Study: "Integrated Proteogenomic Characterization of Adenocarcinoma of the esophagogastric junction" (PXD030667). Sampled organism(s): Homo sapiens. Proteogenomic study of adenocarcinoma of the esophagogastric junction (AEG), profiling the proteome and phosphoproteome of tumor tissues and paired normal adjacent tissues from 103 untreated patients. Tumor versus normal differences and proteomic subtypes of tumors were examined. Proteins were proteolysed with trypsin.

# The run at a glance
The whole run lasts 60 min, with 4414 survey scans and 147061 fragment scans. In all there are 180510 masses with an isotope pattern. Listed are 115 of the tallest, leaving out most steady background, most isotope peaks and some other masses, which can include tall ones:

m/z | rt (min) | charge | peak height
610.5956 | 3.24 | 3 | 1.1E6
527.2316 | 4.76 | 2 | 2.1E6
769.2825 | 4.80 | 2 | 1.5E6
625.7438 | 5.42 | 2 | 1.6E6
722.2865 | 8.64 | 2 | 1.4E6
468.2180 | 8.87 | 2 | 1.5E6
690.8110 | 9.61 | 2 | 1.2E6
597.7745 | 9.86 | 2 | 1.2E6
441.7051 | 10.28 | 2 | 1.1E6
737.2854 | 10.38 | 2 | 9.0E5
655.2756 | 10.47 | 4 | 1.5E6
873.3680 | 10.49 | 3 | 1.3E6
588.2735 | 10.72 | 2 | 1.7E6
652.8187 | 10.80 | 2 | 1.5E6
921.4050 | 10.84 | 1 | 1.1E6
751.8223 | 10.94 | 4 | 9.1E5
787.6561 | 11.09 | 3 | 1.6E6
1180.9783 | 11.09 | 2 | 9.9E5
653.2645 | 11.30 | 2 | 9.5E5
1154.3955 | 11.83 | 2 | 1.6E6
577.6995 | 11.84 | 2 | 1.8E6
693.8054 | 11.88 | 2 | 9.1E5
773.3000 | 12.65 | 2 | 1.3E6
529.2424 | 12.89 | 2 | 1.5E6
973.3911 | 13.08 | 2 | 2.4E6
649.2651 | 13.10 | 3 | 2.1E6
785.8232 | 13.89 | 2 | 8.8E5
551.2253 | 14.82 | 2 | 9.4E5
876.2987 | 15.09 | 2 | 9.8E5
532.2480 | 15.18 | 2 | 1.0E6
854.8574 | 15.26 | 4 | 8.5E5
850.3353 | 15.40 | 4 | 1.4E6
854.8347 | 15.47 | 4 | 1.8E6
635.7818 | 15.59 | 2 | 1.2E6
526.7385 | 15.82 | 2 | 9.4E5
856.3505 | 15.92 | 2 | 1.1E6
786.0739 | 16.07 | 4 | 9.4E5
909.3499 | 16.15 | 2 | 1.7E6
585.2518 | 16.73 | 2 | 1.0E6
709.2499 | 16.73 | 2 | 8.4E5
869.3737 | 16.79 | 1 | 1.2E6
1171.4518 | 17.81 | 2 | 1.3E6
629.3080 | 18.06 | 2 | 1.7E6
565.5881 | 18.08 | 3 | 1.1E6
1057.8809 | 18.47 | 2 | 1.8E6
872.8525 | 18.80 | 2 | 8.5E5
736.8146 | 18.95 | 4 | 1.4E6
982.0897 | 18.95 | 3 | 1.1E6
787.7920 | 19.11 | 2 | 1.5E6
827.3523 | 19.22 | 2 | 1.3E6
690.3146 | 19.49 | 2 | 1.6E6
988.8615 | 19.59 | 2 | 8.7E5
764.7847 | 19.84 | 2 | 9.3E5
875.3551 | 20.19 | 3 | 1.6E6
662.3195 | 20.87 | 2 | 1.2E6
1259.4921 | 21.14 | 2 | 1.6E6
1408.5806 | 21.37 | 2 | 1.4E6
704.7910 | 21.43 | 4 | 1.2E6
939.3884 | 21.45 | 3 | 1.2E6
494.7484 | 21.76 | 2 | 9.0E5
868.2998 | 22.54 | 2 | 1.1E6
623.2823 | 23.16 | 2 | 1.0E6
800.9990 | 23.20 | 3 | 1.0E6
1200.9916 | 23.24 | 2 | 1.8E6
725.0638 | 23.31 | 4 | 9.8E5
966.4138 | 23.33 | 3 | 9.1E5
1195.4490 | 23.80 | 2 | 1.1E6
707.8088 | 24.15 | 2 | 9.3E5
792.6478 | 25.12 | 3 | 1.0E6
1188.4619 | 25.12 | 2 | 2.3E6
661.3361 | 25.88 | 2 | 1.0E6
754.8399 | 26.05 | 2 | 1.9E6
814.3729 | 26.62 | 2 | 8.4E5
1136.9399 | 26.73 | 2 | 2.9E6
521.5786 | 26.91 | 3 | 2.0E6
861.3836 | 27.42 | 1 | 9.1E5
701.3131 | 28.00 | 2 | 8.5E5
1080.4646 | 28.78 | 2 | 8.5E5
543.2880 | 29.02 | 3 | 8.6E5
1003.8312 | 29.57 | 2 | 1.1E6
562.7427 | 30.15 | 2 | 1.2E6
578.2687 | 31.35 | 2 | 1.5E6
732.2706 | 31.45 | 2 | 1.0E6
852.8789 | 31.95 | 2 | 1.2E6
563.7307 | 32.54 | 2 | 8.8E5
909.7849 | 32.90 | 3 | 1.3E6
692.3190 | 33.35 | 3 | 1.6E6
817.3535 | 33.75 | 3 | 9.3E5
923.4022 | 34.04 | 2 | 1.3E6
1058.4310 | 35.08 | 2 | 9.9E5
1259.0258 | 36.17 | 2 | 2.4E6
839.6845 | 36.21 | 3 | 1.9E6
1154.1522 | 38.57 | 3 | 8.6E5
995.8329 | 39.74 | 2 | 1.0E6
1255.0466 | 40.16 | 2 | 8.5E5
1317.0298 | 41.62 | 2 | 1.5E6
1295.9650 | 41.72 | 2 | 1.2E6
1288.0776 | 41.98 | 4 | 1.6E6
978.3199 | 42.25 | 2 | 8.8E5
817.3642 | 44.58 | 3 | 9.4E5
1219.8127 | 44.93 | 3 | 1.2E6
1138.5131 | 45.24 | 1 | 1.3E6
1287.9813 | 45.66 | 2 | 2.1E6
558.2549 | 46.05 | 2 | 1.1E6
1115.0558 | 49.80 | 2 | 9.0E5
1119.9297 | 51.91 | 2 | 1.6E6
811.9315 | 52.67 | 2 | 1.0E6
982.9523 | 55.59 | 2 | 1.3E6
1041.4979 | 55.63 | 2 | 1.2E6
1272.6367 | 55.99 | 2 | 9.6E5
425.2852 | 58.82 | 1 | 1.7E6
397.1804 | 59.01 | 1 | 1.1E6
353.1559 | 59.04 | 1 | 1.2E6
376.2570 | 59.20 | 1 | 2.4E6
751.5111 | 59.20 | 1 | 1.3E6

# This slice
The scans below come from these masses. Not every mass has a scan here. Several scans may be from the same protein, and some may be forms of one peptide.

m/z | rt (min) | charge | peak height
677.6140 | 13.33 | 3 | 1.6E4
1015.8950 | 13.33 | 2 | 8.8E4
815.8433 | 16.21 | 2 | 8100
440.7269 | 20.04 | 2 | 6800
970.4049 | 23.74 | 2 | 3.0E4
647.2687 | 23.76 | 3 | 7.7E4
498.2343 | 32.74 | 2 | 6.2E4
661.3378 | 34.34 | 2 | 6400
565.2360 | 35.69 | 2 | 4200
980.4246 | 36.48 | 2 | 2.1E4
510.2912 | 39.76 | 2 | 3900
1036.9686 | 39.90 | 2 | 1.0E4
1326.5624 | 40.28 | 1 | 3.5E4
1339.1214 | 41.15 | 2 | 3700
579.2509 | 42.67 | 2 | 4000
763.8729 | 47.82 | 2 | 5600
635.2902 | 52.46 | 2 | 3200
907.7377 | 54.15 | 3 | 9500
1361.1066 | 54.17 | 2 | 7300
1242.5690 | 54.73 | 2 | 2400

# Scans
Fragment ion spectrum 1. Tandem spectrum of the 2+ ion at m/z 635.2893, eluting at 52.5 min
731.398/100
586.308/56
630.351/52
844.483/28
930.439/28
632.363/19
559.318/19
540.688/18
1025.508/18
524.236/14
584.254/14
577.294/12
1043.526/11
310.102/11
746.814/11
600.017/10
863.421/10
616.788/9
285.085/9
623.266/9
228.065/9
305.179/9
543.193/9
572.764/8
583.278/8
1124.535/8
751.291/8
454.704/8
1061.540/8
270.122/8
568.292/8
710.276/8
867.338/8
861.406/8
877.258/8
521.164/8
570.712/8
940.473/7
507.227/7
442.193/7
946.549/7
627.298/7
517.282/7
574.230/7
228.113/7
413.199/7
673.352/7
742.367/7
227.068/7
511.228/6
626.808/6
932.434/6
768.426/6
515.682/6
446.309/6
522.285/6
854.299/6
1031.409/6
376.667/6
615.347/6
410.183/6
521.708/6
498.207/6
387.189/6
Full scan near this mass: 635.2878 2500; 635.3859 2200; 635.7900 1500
First choice: [Acetyl]-S[Phospho]DTLTADVIGR
Posterior probability: 0.80
Not ruled out: [Acetyl]-SDT[Phospho]LTADVIGR, 0.20
What each peak is for the leading candidate:
b2-H3PO4: 227.068
int TADV: 387.189
b4-H2O: 521.164
y5: 559.318
p-H3PO4++: 586.308
y6: 630.351
y7: 731.398
y8: 844.483
b9-H3PO4: 940.473
y10-NH3: 1043.526

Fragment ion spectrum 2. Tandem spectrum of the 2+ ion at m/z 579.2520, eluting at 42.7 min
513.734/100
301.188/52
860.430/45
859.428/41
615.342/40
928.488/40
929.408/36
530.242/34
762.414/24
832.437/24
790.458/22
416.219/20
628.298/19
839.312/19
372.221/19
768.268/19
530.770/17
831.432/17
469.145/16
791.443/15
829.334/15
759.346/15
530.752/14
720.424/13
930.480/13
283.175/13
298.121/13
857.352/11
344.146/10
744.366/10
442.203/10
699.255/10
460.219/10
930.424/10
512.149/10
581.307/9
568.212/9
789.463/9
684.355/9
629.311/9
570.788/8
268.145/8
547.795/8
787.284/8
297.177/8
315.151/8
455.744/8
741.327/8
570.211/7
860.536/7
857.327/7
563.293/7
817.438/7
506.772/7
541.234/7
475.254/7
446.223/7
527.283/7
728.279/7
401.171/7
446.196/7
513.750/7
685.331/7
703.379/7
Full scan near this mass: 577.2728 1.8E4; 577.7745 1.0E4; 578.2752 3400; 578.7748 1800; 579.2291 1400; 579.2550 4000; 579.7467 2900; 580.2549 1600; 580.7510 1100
First choice: MPS[Phospho]FGVSAPGK
Posterior probability: 0.99
What each peak is:
y3-H2O: 283.175
b3-H3PO4: 298.121
y3: 301.188
y4: 372.221
y9-H3PO4++: 416.219
int PS[Phospho]FG: 469.145
y10++: 513.734
int PS[Phospho]FGV: 568.212
y7: 615.342
b6: 699.255
b8-H3PO4: 759.346
y8: 762.414
b7-H2O: 768.268
y9-H3PO4: 831.432
b8-H2O: 839.312
b8: 857.327
y10-H3PO4: 928.488
y9: 929.408

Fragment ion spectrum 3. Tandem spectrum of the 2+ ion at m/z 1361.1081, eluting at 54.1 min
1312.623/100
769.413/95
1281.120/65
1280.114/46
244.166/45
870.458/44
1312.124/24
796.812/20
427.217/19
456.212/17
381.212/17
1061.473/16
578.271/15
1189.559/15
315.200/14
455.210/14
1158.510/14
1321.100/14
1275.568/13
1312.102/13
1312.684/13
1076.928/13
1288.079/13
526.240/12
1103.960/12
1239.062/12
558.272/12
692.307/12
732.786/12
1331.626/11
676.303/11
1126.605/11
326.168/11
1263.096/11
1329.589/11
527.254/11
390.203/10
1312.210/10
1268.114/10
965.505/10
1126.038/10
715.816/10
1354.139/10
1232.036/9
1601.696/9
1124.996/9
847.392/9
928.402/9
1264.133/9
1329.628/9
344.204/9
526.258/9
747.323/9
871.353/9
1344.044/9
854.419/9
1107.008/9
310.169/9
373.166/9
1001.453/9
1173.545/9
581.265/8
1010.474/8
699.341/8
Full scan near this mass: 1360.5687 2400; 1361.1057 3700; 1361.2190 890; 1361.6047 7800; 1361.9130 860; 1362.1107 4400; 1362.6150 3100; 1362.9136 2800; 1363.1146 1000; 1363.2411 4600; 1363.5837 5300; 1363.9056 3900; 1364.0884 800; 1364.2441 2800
First choice: M[Oxidation]VGS[Phospho]YGPRPEEYEFLTPVEEAPK
Posterior probability: 0.85
What each peak is:
y2: 244.166
y3: 315.200
int EFL: 390.203
y4-NH3: 427.217
b13-H3PO4++: 747.323
y7: 769.413
y8: 870.458
y19++: 1126.038
b22-H3PO4++: 1239.062
b22++: 1288.079
p-H3PO4++: 1312.124

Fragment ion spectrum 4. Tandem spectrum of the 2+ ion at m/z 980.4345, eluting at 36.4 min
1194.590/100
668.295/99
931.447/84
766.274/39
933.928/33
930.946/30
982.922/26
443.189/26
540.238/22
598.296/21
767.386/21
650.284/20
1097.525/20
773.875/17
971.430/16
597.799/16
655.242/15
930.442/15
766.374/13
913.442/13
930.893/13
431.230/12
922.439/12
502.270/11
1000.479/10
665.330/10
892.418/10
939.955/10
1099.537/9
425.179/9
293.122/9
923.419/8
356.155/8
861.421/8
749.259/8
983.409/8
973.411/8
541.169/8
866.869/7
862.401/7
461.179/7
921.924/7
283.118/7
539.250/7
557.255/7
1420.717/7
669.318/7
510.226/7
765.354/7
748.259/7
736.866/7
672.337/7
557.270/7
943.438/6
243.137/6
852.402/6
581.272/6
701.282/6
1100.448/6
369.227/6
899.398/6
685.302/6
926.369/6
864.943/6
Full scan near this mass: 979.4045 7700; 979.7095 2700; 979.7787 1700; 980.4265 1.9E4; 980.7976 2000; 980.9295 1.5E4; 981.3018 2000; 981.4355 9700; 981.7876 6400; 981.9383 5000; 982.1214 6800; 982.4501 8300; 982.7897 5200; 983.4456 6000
First choice: SAGTGS[Phospho]PQPPSFTYAQQR
Posterior probability: 0.80
Not ruled out: S[Phospho]AGTGSPQPPSFTYAQQR, 0.10; SAGT[Phospho]GSPQPPSFTYAQQR, 0.10
What each peak is for the leading candidate:
b5-H2O: 356.155
y3: 431.230
b6-H3PO4: 443.189
y4: 502.270
b7-H3PO4: 540.238
b6: 541.169
y10++: 597.799
y10++ M+1: 598.296
y5: 665.330
b8-H3PO4: 668.295
b8-H2O: 748.259
b8-NH3: 749.259
b9-H3PO4: 765.354
b8: 766.274
y6: 766.374
y16-H3PO4++: 852.402
b10-H3PO4: 862.401
y7: 913.442
p-H3PO4++: 931.447
p-H2O++: 971.430
y8: 1000.479
y9: 1097.525
y10: 1194.590

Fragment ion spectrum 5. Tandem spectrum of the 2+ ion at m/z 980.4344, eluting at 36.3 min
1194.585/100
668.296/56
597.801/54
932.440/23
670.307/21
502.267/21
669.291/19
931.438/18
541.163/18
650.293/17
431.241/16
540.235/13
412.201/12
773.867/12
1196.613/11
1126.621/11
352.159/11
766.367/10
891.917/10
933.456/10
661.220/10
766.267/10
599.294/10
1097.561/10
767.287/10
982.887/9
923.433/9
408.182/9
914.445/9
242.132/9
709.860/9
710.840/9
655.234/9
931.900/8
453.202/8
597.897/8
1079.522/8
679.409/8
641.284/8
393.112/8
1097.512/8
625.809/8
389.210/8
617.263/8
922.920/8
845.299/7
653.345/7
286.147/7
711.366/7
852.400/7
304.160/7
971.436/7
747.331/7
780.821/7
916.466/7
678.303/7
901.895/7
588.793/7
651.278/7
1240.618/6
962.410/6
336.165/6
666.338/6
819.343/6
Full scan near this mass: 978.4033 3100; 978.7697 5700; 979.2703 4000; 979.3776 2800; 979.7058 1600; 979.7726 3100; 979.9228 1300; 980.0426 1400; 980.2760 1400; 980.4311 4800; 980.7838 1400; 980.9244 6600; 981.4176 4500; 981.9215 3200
First choice: SAGTGS[Phospho]PQPPSFTYAQQR
Posterior probability: 0.55
Not ruled out: S[Phospho]AGTGSPQPPSFTYAQQR, 0.10; SAGT[Phospho]GSPQPPSFTYAQQR, 0.05
What each peak is for the leading candidate:
y2-NH3: 286.147
y3: 431.241
y4: 502.267
b7-H3PO4: 540.235
b6: 541.163
y10-H2O++: 588.793
y10++: 597.801
b8-H3PO4: 668.296
b8: 766.267
y16-H3PO4++: 852.400
p-H3PO4++: 931.438
p-H2O++: 971.436
y9-H2O: 1079.522
y10: 1194.585

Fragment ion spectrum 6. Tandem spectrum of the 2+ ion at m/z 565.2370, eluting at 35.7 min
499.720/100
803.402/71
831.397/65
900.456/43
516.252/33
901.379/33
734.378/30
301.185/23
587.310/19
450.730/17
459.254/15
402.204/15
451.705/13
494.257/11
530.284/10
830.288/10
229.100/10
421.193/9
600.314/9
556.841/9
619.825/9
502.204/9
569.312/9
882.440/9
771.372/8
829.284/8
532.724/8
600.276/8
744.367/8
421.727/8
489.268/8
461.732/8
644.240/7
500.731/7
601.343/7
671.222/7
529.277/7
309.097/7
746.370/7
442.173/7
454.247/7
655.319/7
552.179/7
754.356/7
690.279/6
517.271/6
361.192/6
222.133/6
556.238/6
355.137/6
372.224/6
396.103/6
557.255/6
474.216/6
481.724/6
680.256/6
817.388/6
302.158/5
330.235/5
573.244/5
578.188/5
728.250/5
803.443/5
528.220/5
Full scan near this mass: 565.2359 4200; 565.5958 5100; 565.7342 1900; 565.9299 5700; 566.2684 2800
First choice: MPS[Phospho]FGASAPGK
Posterior probability: 0.99
What each peak is:
b2: 229.100
y3: 301.185
y4: 372.224
b3: 396.103
y9-H3PO4++: 402.204
y10-H3PO4++: 450.730
y5: 459.254
y10++: 499.720
b5-H3PO4: 502.204
p-H3PO4++: 516.252
y6: 530.284
p-H2O++: 556.238
b6-H3PO4: 573.244
y7: 587.310
b6: 671.222
y8: 734.378
y9-H3PO4: 803.402
b8: 829.284
y10-H3PO4: 900.456
y9: 901.379

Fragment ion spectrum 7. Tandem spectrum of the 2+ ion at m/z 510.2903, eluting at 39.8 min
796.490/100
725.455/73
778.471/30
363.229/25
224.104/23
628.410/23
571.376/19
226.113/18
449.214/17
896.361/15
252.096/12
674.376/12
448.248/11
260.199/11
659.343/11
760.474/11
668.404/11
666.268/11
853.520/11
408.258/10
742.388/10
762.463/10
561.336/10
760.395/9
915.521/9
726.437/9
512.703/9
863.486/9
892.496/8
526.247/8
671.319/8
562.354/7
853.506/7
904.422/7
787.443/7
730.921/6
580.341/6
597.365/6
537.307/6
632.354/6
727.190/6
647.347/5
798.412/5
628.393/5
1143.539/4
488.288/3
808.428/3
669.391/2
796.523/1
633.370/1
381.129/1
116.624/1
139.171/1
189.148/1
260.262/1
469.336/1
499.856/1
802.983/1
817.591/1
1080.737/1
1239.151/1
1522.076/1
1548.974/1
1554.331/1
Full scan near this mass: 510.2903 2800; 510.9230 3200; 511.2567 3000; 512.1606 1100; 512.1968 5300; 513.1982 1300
First choice: S[Dehydrated]PGAPGPLTLK
Posterior probability: 0.85
What each peak is:
b3: 224.104
y2: 260.199
y7++: 363.229
b6: 449.214
y5: 571.376
y6: 628.410
b8: 659.343
y7: 725.455
b9-H2O: 742.388
b9: 760.395
y8-H2O: 778.471
y8: 796.490
y9: 853.520

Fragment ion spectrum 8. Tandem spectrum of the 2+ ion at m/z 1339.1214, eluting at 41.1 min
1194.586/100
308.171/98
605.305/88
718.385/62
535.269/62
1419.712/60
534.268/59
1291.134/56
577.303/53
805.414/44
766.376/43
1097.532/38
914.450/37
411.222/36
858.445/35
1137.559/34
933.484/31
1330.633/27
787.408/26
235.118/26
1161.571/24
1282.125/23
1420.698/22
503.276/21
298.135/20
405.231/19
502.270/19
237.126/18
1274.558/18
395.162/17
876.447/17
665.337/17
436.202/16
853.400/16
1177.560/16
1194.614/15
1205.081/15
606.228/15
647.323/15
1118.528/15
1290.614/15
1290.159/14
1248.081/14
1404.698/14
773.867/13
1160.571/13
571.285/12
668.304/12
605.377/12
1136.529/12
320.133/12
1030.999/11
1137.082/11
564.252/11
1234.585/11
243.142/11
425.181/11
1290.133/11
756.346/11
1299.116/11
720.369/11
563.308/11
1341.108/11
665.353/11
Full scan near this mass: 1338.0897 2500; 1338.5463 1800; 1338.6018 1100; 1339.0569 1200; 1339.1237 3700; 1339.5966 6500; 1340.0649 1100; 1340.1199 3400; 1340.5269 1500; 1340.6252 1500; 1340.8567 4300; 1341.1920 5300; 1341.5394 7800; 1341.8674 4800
First choice: LGHPEALSAGTGS[Phospho]PQPPSFTYAQQR
Posterior probability: 0.90
Not ruled out: LGHPEALSAGT[Phospho]GSPQPPSFTYAQQR, 0.10
What each peak is for the leading candidate:
int HP: 235.118
b3: 308.171
b4: 405.231
int PEAL: 411.222
y4: 502.270
b5: 534.268
b6: 605.305
y5: 665.337
b7: 718.385
y6: 766.376
b8-H2O: 787.408
b8: 805.414
b9-H2O: 858.445
b9: 876.447
b10: 933.484
y9: 1097.532
b13-H3PO4: 1160.571
y10-NH3: 1177.560
y10: 1194.586
y23-H3PO4++: 1205.081
p-H3PO4++: 1290.133
p-NH3++: 1330.633
y12: 1419.712

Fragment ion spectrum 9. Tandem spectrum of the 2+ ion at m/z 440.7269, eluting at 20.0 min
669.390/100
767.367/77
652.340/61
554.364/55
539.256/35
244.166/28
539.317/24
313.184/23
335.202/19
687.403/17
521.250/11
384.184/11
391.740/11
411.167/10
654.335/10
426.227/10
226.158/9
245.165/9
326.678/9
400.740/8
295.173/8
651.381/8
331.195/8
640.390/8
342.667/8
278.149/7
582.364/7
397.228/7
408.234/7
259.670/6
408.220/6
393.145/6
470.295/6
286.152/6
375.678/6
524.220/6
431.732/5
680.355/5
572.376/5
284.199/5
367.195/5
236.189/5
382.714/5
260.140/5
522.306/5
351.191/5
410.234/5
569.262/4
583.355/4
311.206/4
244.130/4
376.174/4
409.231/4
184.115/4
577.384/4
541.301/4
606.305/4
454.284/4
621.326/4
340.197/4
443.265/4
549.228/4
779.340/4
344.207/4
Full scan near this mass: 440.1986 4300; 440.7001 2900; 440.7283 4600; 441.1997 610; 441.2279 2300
First choice: LDLKS[Phospho]PK
Posterior probability: 0.99
What each peak is:
y2: 244.166
y3-H3PO4: 313.184
y5++: 326.678
y6-H3PO4++: 335.202
y6-NH3++: 375.678
y6++: 384.184
p-H3PO4++: 391.740
y3: 411.167
p-H2O++: 431.732
b4: 470.295
y4-H2O: 521.250
y4: 539.256
b5-H3PO4: 539.317
y5-H3PO4: 554.364
y5: 652.340
y6-H3PO4: 669.390
y6: 767.367

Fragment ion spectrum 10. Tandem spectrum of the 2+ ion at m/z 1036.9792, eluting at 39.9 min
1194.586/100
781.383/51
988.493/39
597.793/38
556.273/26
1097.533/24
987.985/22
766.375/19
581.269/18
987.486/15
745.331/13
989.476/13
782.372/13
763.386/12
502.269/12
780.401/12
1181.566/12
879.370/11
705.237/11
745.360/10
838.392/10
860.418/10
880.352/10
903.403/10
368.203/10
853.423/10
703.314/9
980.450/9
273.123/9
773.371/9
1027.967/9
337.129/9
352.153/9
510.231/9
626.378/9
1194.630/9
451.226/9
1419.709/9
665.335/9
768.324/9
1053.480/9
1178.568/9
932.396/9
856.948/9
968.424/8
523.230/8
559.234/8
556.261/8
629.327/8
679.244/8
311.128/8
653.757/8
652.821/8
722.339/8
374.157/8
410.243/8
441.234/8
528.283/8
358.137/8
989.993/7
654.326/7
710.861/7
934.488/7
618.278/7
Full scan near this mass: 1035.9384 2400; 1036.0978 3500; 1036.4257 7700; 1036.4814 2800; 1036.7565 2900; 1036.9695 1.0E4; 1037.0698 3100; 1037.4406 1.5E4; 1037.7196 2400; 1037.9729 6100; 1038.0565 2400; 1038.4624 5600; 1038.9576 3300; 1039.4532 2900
Compared with scan 8, the neutral mass is about 604.28 Da lighter. Recurring here: scan 8's y4, y5, y6, y9, y10 and y12.
First choice: LSAGTGS[Phospho]PQPPSFTYAQQR
Posterior probability: 0.85
What each peak is:
y4: 502.269
b7-H3PO4: 556.273
y10++: 597.793
y11-H2O++: 652.821
int PQPPSF: 654.326
y5: 665.335
y6: 766.375
y14-H3PO4++: 773.371
b9-H3PO4: 781.383
b9: 879.370
y18++: 980.450
p-H3PO4++: 987.985
p-H3PO4++ M+1: 988.493
p-H2O++: 1027.967
y9: 1097.533
y10: 1194.586
y12: 1419.709

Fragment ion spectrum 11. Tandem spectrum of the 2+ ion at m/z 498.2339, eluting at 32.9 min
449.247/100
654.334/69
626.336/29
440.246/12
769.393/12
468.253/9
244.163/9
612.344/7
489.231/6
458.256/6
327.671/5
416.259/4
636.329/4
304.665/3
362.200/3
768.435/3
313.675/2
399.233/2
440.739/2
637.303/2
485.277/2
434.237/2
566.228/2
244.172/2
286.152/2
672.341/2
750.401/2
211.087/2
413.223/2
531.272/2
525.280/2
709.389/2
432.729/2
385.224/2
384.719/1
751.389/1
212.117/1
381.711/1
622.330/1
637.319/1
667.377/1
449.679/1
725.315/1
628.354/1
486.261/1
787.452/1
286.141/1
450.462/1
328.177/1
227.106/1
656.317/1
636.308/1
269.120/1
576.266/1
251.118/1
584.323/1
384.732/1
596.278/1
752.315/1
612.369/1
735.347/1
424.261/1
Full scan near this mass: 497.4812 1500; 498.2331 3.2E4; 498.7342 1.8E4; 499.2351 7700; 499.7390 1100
First choice: ERLS[Phospho]WPK
Posterior probability: 0.99
What each peak is:
y2: 244.163
b2-NH3: 269.120
b2: 286.152
b5-H3PO4++: 327.671
y6-H3PO4++: 384.732
b3: 399.233
y3-NH3: 413.223
p-H3PO4++: 449.247
b4-H3PO4: 468.253
p-H2O++: 489.231
b4: 566.228
y5-H3PO4: 612.344
b5-H3PO4: 654.334
b6-H3PO4: 751.389
b5: 752.315

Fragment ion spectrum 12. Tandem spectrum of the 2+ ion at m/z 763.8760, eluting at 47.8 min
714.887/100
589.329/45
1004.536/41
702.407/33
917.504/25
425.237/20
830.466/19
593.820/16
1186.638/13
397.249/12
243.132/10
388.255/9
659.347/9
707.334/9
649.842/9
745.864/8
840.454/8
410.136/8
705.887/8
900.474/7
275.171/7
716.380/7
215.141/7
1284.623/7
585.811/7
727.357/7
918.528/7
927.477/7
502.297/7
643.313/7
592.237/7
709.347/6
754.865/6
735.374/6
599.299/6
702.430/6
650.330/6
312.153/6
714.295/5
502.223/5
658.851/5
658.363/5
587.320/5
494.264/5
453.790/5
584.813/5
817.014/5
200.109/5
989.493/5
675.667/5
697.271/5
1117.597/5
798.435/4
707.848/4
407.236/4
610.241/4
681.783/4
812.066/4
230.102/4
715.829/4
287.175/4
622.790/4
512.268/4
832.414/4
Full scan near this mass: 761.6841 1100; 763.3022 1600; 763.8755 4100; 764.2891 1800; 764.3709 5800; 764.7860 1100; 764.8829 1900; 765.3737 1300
First choice: IES[Phospho]LSSQLSNLQK
Posterior probability: 0.99
What each peak is:
a2: 215.141
b2: 243.132
y2: 275.171
b3-H3PO4: 312.153
y3: 388.255
b3: 410.136
b4-H3PO4: 425.237
y9-NH3++: 494.264
y4: 502.297
b5-H3PO4: 512.268
y5: 589.329
b5-H2O: 592.237
y11-H3PO4++: 593.820
b6-H3PO4: 599.299
b5: 610.241
b6: 697.271
y6: 702.407
y12++: 707.334
p-H3PO4++: 714.887
b7-H3PO4: 727.357
p-H2O++: 754.865
y7: 830.466
b8-H3PO4: 840.454
y8-NH3: 900.474
y8: 917.504
b9-H3PO4: 927.477
y9: 1004.536
y11-H3PO4: 1186.638
y11: 1284.623

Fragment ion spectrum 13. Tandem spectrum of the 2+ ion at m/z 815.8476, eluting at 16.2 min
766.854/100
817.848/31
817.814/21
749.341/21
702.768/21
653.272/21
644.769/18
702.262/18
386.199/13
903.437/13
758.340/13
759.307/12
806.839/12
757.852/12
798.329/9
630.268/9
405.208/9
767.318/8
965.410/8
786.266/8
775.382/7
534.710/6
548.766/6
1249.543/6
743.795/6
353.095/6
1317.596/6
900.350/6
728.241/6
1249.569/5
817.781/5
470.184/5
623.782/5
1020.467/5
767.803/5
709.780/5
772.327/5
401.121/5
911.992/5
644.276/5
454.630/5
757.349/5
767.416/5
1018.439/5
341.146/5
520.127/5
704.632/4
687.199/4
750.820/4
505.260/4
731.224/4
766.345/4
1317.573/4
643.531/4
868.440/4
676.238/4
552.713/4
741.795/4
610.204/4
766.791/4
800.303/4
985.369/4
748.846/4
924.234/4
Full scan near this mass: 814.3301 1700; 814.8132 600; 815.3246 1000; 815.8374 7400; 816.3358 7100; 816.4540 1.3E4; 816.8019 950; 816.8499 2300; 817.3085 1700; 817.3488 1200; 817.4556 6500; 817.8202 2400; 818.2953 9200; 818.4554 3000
First choice: SKST[Phospho]EDGAELEEQK
Posterior probability: 0.50
Not ruled out: SKS[Phospho]TEDGAELEEQK, 0.35
What each peak is for the leading candidate:
b4-H3PO4: 386.199
b6-H3PO4: 630.268
b6: 728.241
b8-H3PO4: 758.340
p-H3PO4++: 766.854
y13++: 772.327
y6: 775.382
p-H2O++: 806.839
y8: 903.437
y12-H3PO4: 1317.573

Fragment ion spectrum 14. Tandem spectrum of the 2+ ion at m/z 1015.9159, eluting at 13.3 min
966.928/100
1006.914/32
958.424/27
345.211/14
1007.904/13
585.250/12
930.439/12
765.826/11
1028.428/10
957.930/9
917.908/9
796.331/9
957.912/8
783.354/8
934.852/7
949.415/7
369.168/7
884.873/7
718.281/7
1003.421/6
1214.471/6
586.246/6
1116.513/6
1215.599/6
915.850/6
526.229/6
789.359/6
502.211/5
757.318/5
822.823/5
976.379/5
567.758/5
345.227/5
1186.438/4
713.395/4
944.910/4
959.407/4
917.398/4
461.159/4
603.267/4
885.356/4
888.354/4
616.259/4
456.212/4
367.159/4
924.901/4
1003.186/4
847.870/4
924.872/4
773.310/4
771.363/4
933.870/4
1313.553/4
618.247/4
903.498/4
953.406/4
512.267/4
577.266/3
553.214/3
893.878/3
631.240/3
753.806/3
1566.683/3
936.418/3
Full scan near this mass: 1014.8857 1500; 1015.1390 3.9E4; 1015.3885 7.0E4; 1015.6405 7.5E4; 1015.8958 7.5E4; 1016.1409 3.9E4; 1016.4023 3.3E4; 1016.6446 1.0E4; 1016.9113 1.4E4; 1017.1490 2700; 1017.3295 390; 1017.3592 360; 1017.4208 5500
First choice: EKEDTDVADGC[Carbamidomethyl]RET[Phospho]PTK
Posterior probability: 0.98
What each peak is:
y3: 345.211
b4: 502.211
y4: 526.229
b5-H2O: 585.250
b5-NH3: 586.246
b5: 603.267
y6-H3PO4: 713.395
b6: 718.281
y14++: 822.823
b16-H3PO4++: 893.878
y8-H3PO4: 930.439
b16-H2O++: 933.870
y7-H2O: 953.406
p-H3PO4++: 966.928
b9: 1003.421
p-H2O++: 1006.914
y8: 1028.428
y10-H3PO4: 1116.513
y10: 1214.471
y11-H3PO4: 1215.599
y11: 1313.553

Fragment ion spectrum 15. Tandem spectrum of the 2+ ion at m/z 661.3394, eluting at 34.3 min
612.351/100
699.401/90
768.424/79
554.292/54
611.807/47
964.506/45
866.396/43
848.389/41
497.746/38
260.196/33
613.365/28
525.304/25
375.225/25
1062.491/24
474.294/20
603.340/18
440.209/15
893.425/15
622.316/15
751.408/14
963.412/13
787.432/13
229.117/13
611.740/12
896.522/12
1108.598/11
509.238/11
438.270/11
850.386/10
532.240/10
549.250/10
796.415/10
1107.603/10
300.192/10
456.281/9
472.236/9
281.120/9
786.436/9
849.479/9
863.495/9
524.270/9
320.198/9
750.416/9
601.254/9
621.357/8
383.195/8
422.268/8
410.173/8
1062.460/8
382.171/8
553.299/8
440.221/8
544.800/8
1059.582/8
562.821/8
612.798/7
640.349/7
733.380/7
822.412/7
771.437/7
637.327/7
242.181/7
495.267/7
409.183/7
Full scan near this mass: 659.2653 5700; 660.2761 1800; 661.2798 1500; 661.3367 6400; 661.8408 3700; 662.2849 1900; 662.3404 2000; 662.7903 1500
First choice: VDLKS[Phospho]PQVDIK
Posterior probability: 0.99
What each peak is:
int DL: 229.117
y2: 260.196
a3: 300.192
y3: 375.225
int LKS[Phospho]: 409.183
b4-H2O: 438.270
b4: 456.281
y4: 474.294
y8++: 497.746
b5-H3PO4: 525.304
int PQVDI: 553.299
y9++: 554.292
y10-H3PO4++: 562.821
y10++: 611.807
p-H3PO4++: 612.351
y6: 699.401
b7-H3PO4: 750.416
y7-H3PO4: 768.424
b7: 848.389
b8-H3PO4: 849.479
y7: 866.396
y8-H3PO4: 896.522
b9-H3PO4: 964.506
b9: 1062.491

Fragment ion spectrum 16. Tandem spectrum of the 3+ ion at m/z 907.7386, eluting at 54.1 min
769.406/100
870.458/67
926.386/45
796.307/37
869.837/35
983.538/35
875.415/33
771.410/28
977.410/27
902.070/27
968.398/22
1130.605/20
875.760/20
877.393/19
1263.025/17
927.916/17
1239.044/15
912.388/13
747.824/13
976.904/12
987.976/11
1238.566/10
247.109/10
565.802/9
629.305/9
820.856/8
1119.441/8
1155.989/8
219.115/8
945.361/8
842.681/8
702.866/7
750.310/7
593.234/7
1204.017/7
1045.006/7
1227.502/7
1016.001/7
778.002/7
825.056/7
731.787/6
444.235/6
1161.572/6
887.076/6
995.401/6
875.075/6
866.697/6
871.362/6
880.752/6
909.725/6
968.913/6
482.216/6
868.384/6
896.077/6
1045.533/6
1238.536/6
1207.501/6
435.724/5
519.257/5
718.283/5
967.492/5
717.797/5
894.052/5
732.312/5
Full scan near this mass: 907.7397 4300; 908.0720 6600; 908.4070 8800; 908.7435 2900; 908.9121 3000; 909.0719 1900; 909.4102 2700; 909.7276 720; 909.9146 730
First choice: M[Oxidation]VGS[Phospho]YGPRPEEYEFLTPVEEAPK
Posterior probability: 0.85
What each peak is:
a2: 219.115
b2: 247.109
y8++: 435.724
y10++: 565.802
b6-H3PO4: 593.234
y12-H2O++: 702.866
b12++: 731.787
y7: 769.406
b13++: 796.307
b14-H3PO4++: 820.856
b14++: 869.837
y8: 870.458
p-H3PO4+++: 875.075
b15-H3PO4++: 877.393
p-NH3+++: 902.070
b15++: 926.386
b16-H3PO4++: 927.916
y16++: 967.492
b16-NH3++: 968.398
b16++: 976.904
b16++ M+1: 977.410
y9: 983.538
y17++: 1016.001
y10: 1130.605
b20++: 1204.017

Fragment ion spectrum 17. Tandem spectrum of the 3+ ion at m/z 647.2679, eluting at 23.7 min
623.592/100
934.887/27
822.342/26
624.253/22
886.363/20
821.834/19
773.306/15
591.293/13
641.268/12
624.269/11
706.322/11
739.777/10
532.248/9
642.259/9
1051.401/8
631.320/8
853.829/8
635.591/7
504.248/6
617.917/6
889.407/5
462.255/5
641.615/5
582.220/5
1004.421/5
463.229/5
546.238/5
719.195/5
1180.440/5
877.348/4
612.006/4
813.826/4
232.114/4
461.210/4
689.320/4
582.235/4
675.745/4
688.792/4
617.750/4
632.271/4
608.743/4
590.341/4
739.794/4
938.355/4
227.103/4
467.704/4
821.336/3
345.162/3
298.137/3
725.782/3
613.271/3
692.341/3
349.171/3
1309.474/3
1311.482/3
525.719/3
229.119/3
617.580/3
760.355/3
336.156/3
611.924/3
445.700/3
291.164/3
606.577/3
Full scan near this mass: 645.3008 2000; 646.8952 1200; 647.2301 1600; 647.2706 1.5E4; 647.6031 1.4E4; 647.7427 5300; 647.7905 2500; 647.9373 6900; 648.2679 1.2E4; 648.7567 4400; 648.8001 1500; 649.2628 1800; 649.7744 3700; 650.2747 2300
First choice: APEPHVEEDDDDELDSK
Posterior probability: 0.99
What each peak is:
int PE: 227.103
b3: 298.137
y3: 349.171
int PEPH: 461.210
y4: 462.255
int EPHV: 463.229
b5: 532.248
y10-NH3++: 582.220
y5: 591.293
b11-H2O++: 608.743
b11++: 617.750
y16+++: 623.592
b6: 631.320
p-H2O+++: 641.268
int PEPHVE: 689.320
y6: 706.322
b13++: 739.777
b7: 760.355
y13++: 773.306
y7: 821.336
y14++: 821.834
y14++ M+1: 822.342
b15++: 853.829
y15-H2O++: 877.348
y15++: 886.363
b8: 889.407
y16++: 934.887
b9: 1004.421
y9: 1051.401
y10: 1180.440
y11: 1309.474

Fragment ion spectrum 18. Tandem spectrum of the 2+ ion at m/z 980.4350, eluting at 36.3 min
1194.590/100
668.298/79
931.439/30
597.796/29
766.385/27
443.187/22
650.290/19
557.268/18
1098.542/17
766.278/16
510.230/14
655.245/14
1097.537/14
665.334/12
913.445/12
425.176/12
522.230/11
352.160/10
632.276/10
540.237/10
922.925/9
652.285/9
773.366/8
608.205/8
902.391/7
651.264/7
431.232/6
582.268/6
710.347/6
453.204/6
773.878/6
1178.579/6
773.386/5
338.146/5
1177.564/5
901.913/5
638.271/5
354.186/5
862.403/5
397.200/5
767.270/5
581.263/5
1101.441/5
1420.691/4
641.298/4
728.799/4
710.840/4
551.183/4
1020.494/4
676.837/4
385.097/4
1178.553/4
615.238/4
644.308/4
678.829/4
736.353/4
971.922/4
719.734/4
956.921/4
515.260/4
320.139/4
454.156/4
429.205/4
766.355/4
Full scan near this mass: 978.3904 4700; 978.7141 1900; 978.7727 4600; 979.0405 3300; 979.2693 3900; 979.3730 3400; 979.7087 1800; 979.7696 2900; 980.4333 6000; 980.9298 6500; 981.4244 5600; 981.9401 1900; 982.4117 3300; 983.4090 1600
Against scan 10, the neutral mass is about 113.09 Da lighter. Recurring here: scan 10's y5, y6, y9, y10 and y10++. Shifted by that mass: that scan's b9 to 766.278 (b8 here).
First choice: SAGTGS[Phospho]PQPPSFTYAQQR
Posterior probability: 0.90
What each peak is:
y3: 431.232
b6-H3PO4: 443.187
b7-H3PO4: 540.237
y10++: 597.796
y5: 665.334
b8-H3PO4: 668.298
y12++: 710.347
b8: 766.278
y6: 766.385
y14-H3PO4++: 773.366
b10-H3PO4: 862.403
y7: 913.445
p-H3PO4++: 931.439
p-NH3++: 971.922
y9: 1097.537
y9 M+1: 1098.542
y10-NH3: 1177.564
y10: 1194.590

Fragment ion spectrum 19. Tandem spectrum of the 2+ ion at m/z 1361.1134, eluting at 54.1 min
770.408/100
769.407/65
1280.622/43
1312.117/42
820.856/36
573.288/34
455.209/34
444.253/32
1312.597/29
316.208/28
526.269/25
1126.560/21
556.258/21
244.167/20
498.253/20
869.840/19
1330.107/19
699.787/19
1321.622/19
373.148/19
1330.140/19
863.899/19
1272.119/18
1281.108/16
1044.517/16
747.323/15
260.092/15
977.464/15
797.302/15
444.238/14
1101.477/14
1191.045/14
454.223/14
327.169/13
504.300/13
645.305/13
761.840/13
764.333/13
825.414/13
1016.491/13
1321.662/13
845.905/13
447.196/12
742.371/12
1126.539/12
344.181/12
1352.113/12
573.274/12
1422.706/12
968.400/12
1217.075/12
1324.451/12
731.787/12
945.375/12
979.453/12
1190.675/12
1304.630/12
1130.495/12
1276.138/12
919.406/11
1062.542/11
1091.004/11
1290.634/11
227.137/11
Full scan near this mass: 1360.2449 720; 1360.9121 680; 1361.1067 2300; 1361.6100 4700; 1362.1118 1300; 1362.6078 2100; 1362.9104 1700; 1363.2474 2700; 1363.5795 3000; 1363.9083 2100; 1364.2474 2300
Same neutral mass as scan 16, at another charge and at about the same time. Shared peaks include scan 16's b12++, b14++ and y7.
First choice: M[Oxidation]VGS[Phospho]YGPRPEEYEFLTPVEEAPK
Posterior probability: 0.75
What each peak is:
y2-NH3: 227.137
y2: 244.167
b4-H3PO4: 373.148
y4: 444.238
y5-NH3: 556.258
y5: 573.288
b12++: 731.787
b13-H3PO4++: 747.323
y7: 769.407
b14-H3PO4++: 820.856
b14++: 869.840
b16-NH3++: 968.400
y18++: 1044.517
b19-H2O++: 1130.495
p-H3PO4++: 1312.117
p-H2O++: 1352.113
y12: 1422.706

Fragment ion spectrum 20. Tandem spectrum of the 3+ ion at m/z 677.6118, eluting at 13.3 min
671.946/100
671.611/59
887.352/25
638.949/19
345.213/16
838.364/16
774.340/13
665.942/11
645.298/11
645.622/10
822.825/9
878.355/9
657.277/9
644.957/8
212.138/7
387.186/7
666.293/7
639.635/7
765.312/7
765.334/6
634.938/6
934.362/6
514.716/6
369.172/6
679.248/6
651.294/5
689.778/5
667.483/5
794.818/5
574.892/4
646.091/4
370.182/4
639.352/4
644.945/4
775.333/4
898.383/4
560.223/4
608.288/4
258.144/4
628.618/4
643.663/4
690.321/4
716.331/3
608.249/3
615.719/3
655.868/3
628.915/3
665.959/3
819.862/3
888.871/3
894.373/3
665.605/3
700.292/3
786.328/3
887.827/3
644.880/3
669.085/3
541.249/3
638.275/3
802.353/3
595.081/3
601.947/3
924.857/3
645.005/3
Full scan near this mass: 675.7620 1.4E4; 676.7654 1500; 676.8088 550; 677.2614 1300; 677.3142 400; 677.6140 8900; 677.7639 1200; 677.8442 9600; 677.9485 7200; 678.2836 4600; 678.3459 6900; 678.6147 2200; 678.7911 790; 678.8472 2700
First choice: EKEDTDVADGC[Carbamidomethyl]RET[Phospho]PTK
Posterior probability: 0.90
What each peak is:
b2: 258.144
y3: 345.213
b3-H2O: 369.172
b3: 387.186
y8++: 514.716
y11-H3PO4++: 608.288
p-H3PO4+++: 644.957
y11++: 657.277
p-H2O+++: 671.611
p-NH3+++: 671.946
y13-H3PO4++: 716.331
y13++: 765.312
b14-H3PO4++: 794.818
y14++: 822.825
y15-H3PO4++: 838.364
y15-H2O++: 878.355
y15++: 887.352
b16-NH3++: 934.362

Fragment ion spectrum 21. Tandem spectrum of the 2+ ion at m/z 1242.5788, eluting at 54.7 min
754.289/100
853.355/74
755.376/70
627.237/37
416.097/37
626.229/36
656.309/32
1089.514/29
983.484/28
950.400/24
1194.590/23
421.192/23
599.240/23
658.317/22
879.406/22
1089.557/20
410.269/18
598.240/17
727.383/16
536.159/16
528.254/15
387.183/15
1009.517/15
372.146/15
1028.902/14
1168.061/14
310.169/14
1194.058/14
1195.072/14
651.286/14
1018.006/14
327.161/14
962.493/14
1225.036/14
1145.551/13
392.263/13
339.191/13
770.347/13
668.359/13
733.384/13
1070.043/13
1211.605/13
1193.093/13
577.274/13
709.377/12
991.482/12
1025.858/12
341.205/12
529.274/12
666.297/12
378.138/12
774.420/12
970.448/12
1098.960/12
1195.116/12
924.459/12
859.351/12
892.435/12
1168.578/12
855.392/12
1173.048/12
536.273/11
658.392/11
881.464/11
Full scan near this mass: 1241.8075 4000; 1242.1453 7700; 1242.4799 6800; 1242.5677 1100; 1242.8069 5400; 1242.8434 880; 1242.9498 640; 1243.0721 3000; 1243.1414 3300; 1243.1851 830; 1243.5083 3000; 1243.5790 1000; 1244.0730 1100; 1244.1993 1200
First choice: [Gln->pyro-Glu]-QHS[Phospho]PIQVPMVAGSPLGATQTC[Carbamidomethyl]NK
Posterior probability: 0.90
What each peak is:
b3: 416.097
y3: 421.192
b5-H3PO4: 528.254
a5: 598.240
b5: 626.229
b6-H3PO4: 656.309
b6: 754.289
b7-H3PO4: 755.376
b7: 853.355
y8: 879.406
b8: 950.400
b9-H3PO4: 983.484
y10: 1089.557

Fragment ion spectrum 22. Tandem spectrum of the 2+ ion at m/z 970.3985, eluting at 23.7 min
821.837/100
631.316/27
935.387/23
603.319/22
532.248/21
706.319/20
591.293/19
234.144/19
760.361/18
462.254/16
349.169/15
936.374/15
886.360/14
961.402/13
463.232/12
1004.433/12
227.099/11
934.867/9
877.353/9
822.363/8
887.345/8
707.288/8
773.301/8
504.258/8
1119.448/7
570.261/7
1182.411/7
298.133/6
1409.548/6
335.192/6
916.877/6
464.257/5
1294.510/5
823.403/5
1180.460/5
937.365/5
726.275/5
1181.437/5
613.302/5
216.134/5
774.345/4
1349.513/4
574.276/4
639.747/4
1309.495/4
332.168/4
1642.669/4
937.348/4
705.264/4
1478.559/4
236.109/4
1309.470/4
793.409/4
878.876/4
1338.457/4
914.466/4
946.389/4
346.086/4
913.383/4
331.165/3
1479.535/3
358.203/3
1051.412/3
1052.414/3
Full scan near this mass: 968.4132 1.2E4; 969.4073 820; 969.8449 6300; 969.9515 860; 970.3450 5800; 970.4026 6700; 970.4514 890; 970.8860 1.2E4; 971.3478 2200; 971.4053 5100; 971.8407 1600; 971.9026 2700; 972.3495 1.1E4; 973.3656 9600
The same neutral mass as scan 17, in a different charge state and at about the same time. Shared peaks include that scan's y5, y6, y9, y10, y11, y13++, y14++ and y15++.
First choice: APEPHVEEDDDDELDSK
Posterior probability: 0.99
What each peak is:
y2-H2O: 216.134
y2: 234.144
y3-H2O: 331.165
int DDD: 346.086
y3: 349.169
y4: 462.254
a5: 504.258
b5: 532.248
y5-NH3: 574.276
y5: 591.293
a6: 603.319
b6-H2O: 613.302
b6: 631.316
y6: 706.319
b7: 760.361
y13++: 773.301
y14++: 821.837
y15-H2O++: 877.353
y15++: 886.360
y8: 936.374
p-H2O++: 961.402
b9: 1004.433
y9: 1051.412
y9 M+1: 1052.414
b10: 1119.448
y10: 1180.460
y11: 1309.495
b12: 1349.513
b13: 1478.559
y14: 1642.669

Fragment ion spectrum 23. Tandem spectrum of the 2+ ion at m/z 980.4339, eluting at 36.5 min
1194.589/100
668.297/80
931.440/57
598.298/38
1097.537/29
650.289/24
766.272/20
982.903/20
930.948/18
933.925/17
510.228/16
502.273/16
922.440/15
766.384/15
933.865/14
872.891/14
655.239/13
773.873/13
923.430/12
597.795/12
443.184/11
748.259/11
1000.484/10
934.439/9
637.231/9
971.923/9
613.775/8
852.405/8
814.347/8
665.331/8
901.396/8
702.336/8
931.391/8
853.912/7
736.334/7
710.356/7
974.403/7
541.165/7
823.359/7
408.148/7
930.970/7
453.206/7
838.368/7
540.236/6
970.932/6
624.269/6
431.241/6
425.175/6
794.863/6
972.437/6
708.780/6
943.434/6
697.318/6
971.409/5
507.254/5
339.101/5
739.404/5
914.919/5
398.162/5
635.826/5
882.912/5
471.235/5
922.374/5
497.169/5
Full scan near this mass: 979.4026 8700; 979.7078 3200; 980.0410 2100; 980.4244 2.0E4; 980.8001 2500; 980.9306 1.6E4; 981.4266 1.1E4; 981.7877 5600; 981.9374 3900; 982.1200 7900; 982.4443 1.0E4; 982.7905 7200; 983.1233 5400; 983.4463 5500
The same precursor as scan 18 and at about the same time. Shared peaks include that scan's b8, y3, y5, y6, y9, y10, y10++ and y12++.
First choice: SAGTGS[Phospho]PQPPSFTYAQQR
Posterior probability: 0.90
What each peak is:
y3: 431.241
b6-H3PO4: 443.184
y4: 502.273
int PQPPS: 507.254
b7-H3PO4: 540.236
b6: 541.165
y10++: 597.795
y5: 665.331
b8-H3PO4: 668.297
y12++: 710.356
b8-H2O: 748.259
b8: 766.272
y6: 766.384
y16-H3PO4++: 852.405
y15++: 872.891
y16++: 901.396
p-H3PO4++: 931.440
p-NH3++: 971.923
y8: 1000.484
y9: 1097.537
y10: 1194.589

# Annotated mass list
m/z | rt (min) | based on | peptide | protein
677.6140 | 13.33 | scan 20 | EKEDTDVADGC[Carbamidomethyl]RET[Phospho]PTK | AHNAK2
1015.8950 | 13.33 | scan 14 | EKEDTDVADGC[Carbamidomethyl]RET[Phospho]PTK | AHNAK2
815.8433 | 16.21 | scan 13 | SKST[Phospho]EDGAELEEQK (site uncertain) | AHNAK2
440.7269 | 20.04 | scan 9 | LDLKS[Phospho]PK | AHNAK2
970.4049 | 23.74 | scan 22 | APEPHVEEDDDDELDSK | ARHGDIB
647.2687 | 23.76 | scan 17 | APEPHVEEDDDDELDSK | ARHGDIB
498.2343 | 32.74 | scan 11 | ERLS[Phospho]WPK | AHNAK2
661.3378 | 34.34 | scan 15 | VDLKS[Phospho]PQVDIK | AHNAK2
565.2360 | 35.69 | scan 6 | MPS[Phospho]FGASAPGK | AHNAK2
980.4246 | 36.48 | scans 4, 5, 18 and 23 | SAGTGS[Phospho]PQPPSFTYAQQR | ZYX
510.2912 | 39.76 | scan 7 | S[Dehydrated]PGAPGPLTLK | ZYX
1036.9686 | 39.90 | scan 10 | LSAGTGS[Phospho]PQPPSFTYAQQR | ZYX
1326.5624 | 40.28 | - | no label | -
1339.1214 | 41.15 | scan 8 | LGHPEALSAGTGS[Phospho]PQPPSFTYAQQR (site uncertain) | ZYX
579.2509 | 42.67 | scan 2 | MPS[Phospho]FGVSAPGK | AHNAK2
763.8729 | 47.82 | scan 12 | IES[Phospho]LSSQLSNLQK | LMNB1
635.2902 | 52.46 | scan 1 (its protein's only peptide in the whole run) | [Acetyl]-S[Phospho]DTLTADVIGR (site uncertain) | TBCE (rests on one peptide)
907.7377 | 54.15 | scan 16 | M[Oxidation]VGS[Phospho]YGPRPEEYEFLTPVEEAPK | ARHGDIB
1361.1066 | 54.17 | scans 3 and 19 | M[Oxidation]VGS[Phospho]YGPRPEEYEFLTPVEEAPK | ARHGDIB
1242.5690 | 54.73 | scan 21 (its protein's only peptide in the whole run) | [Gln->pyro-Glu]-QHS[Phospho]PIQVPMVAGSPLGATQTC[Carbamidomethyl]NK | BANP (rests on one peptide)

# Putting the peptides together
- Scans 2, 6, 9, 11, 13, 14, 15 and 20: 7 peptides of Protein AHNAK2 (AHNAK2, Q8IVF2). These scans cover residues 215-231, 257-263, 840-850, 1108-1114, 1170-1180, 3404-3414 and 5712-5725 of its 5795 residues.
- Scans 3, 16, 17 and 22: 2 peptides of Rho GDP-dissociation inhibitor 2 (ARHGDIB, P52566). These scans cover residues 5-21 and 142-164 of its 201 residues. Scan 19 may belong here too.
- Scans 4, 7, 8, 10, 18 and 23: 4 peptides of Zyxin (ZYX, Q15942). These scans cover residues 296-320 and 344-354 of its 572 residues. Scan 5 may belong here too.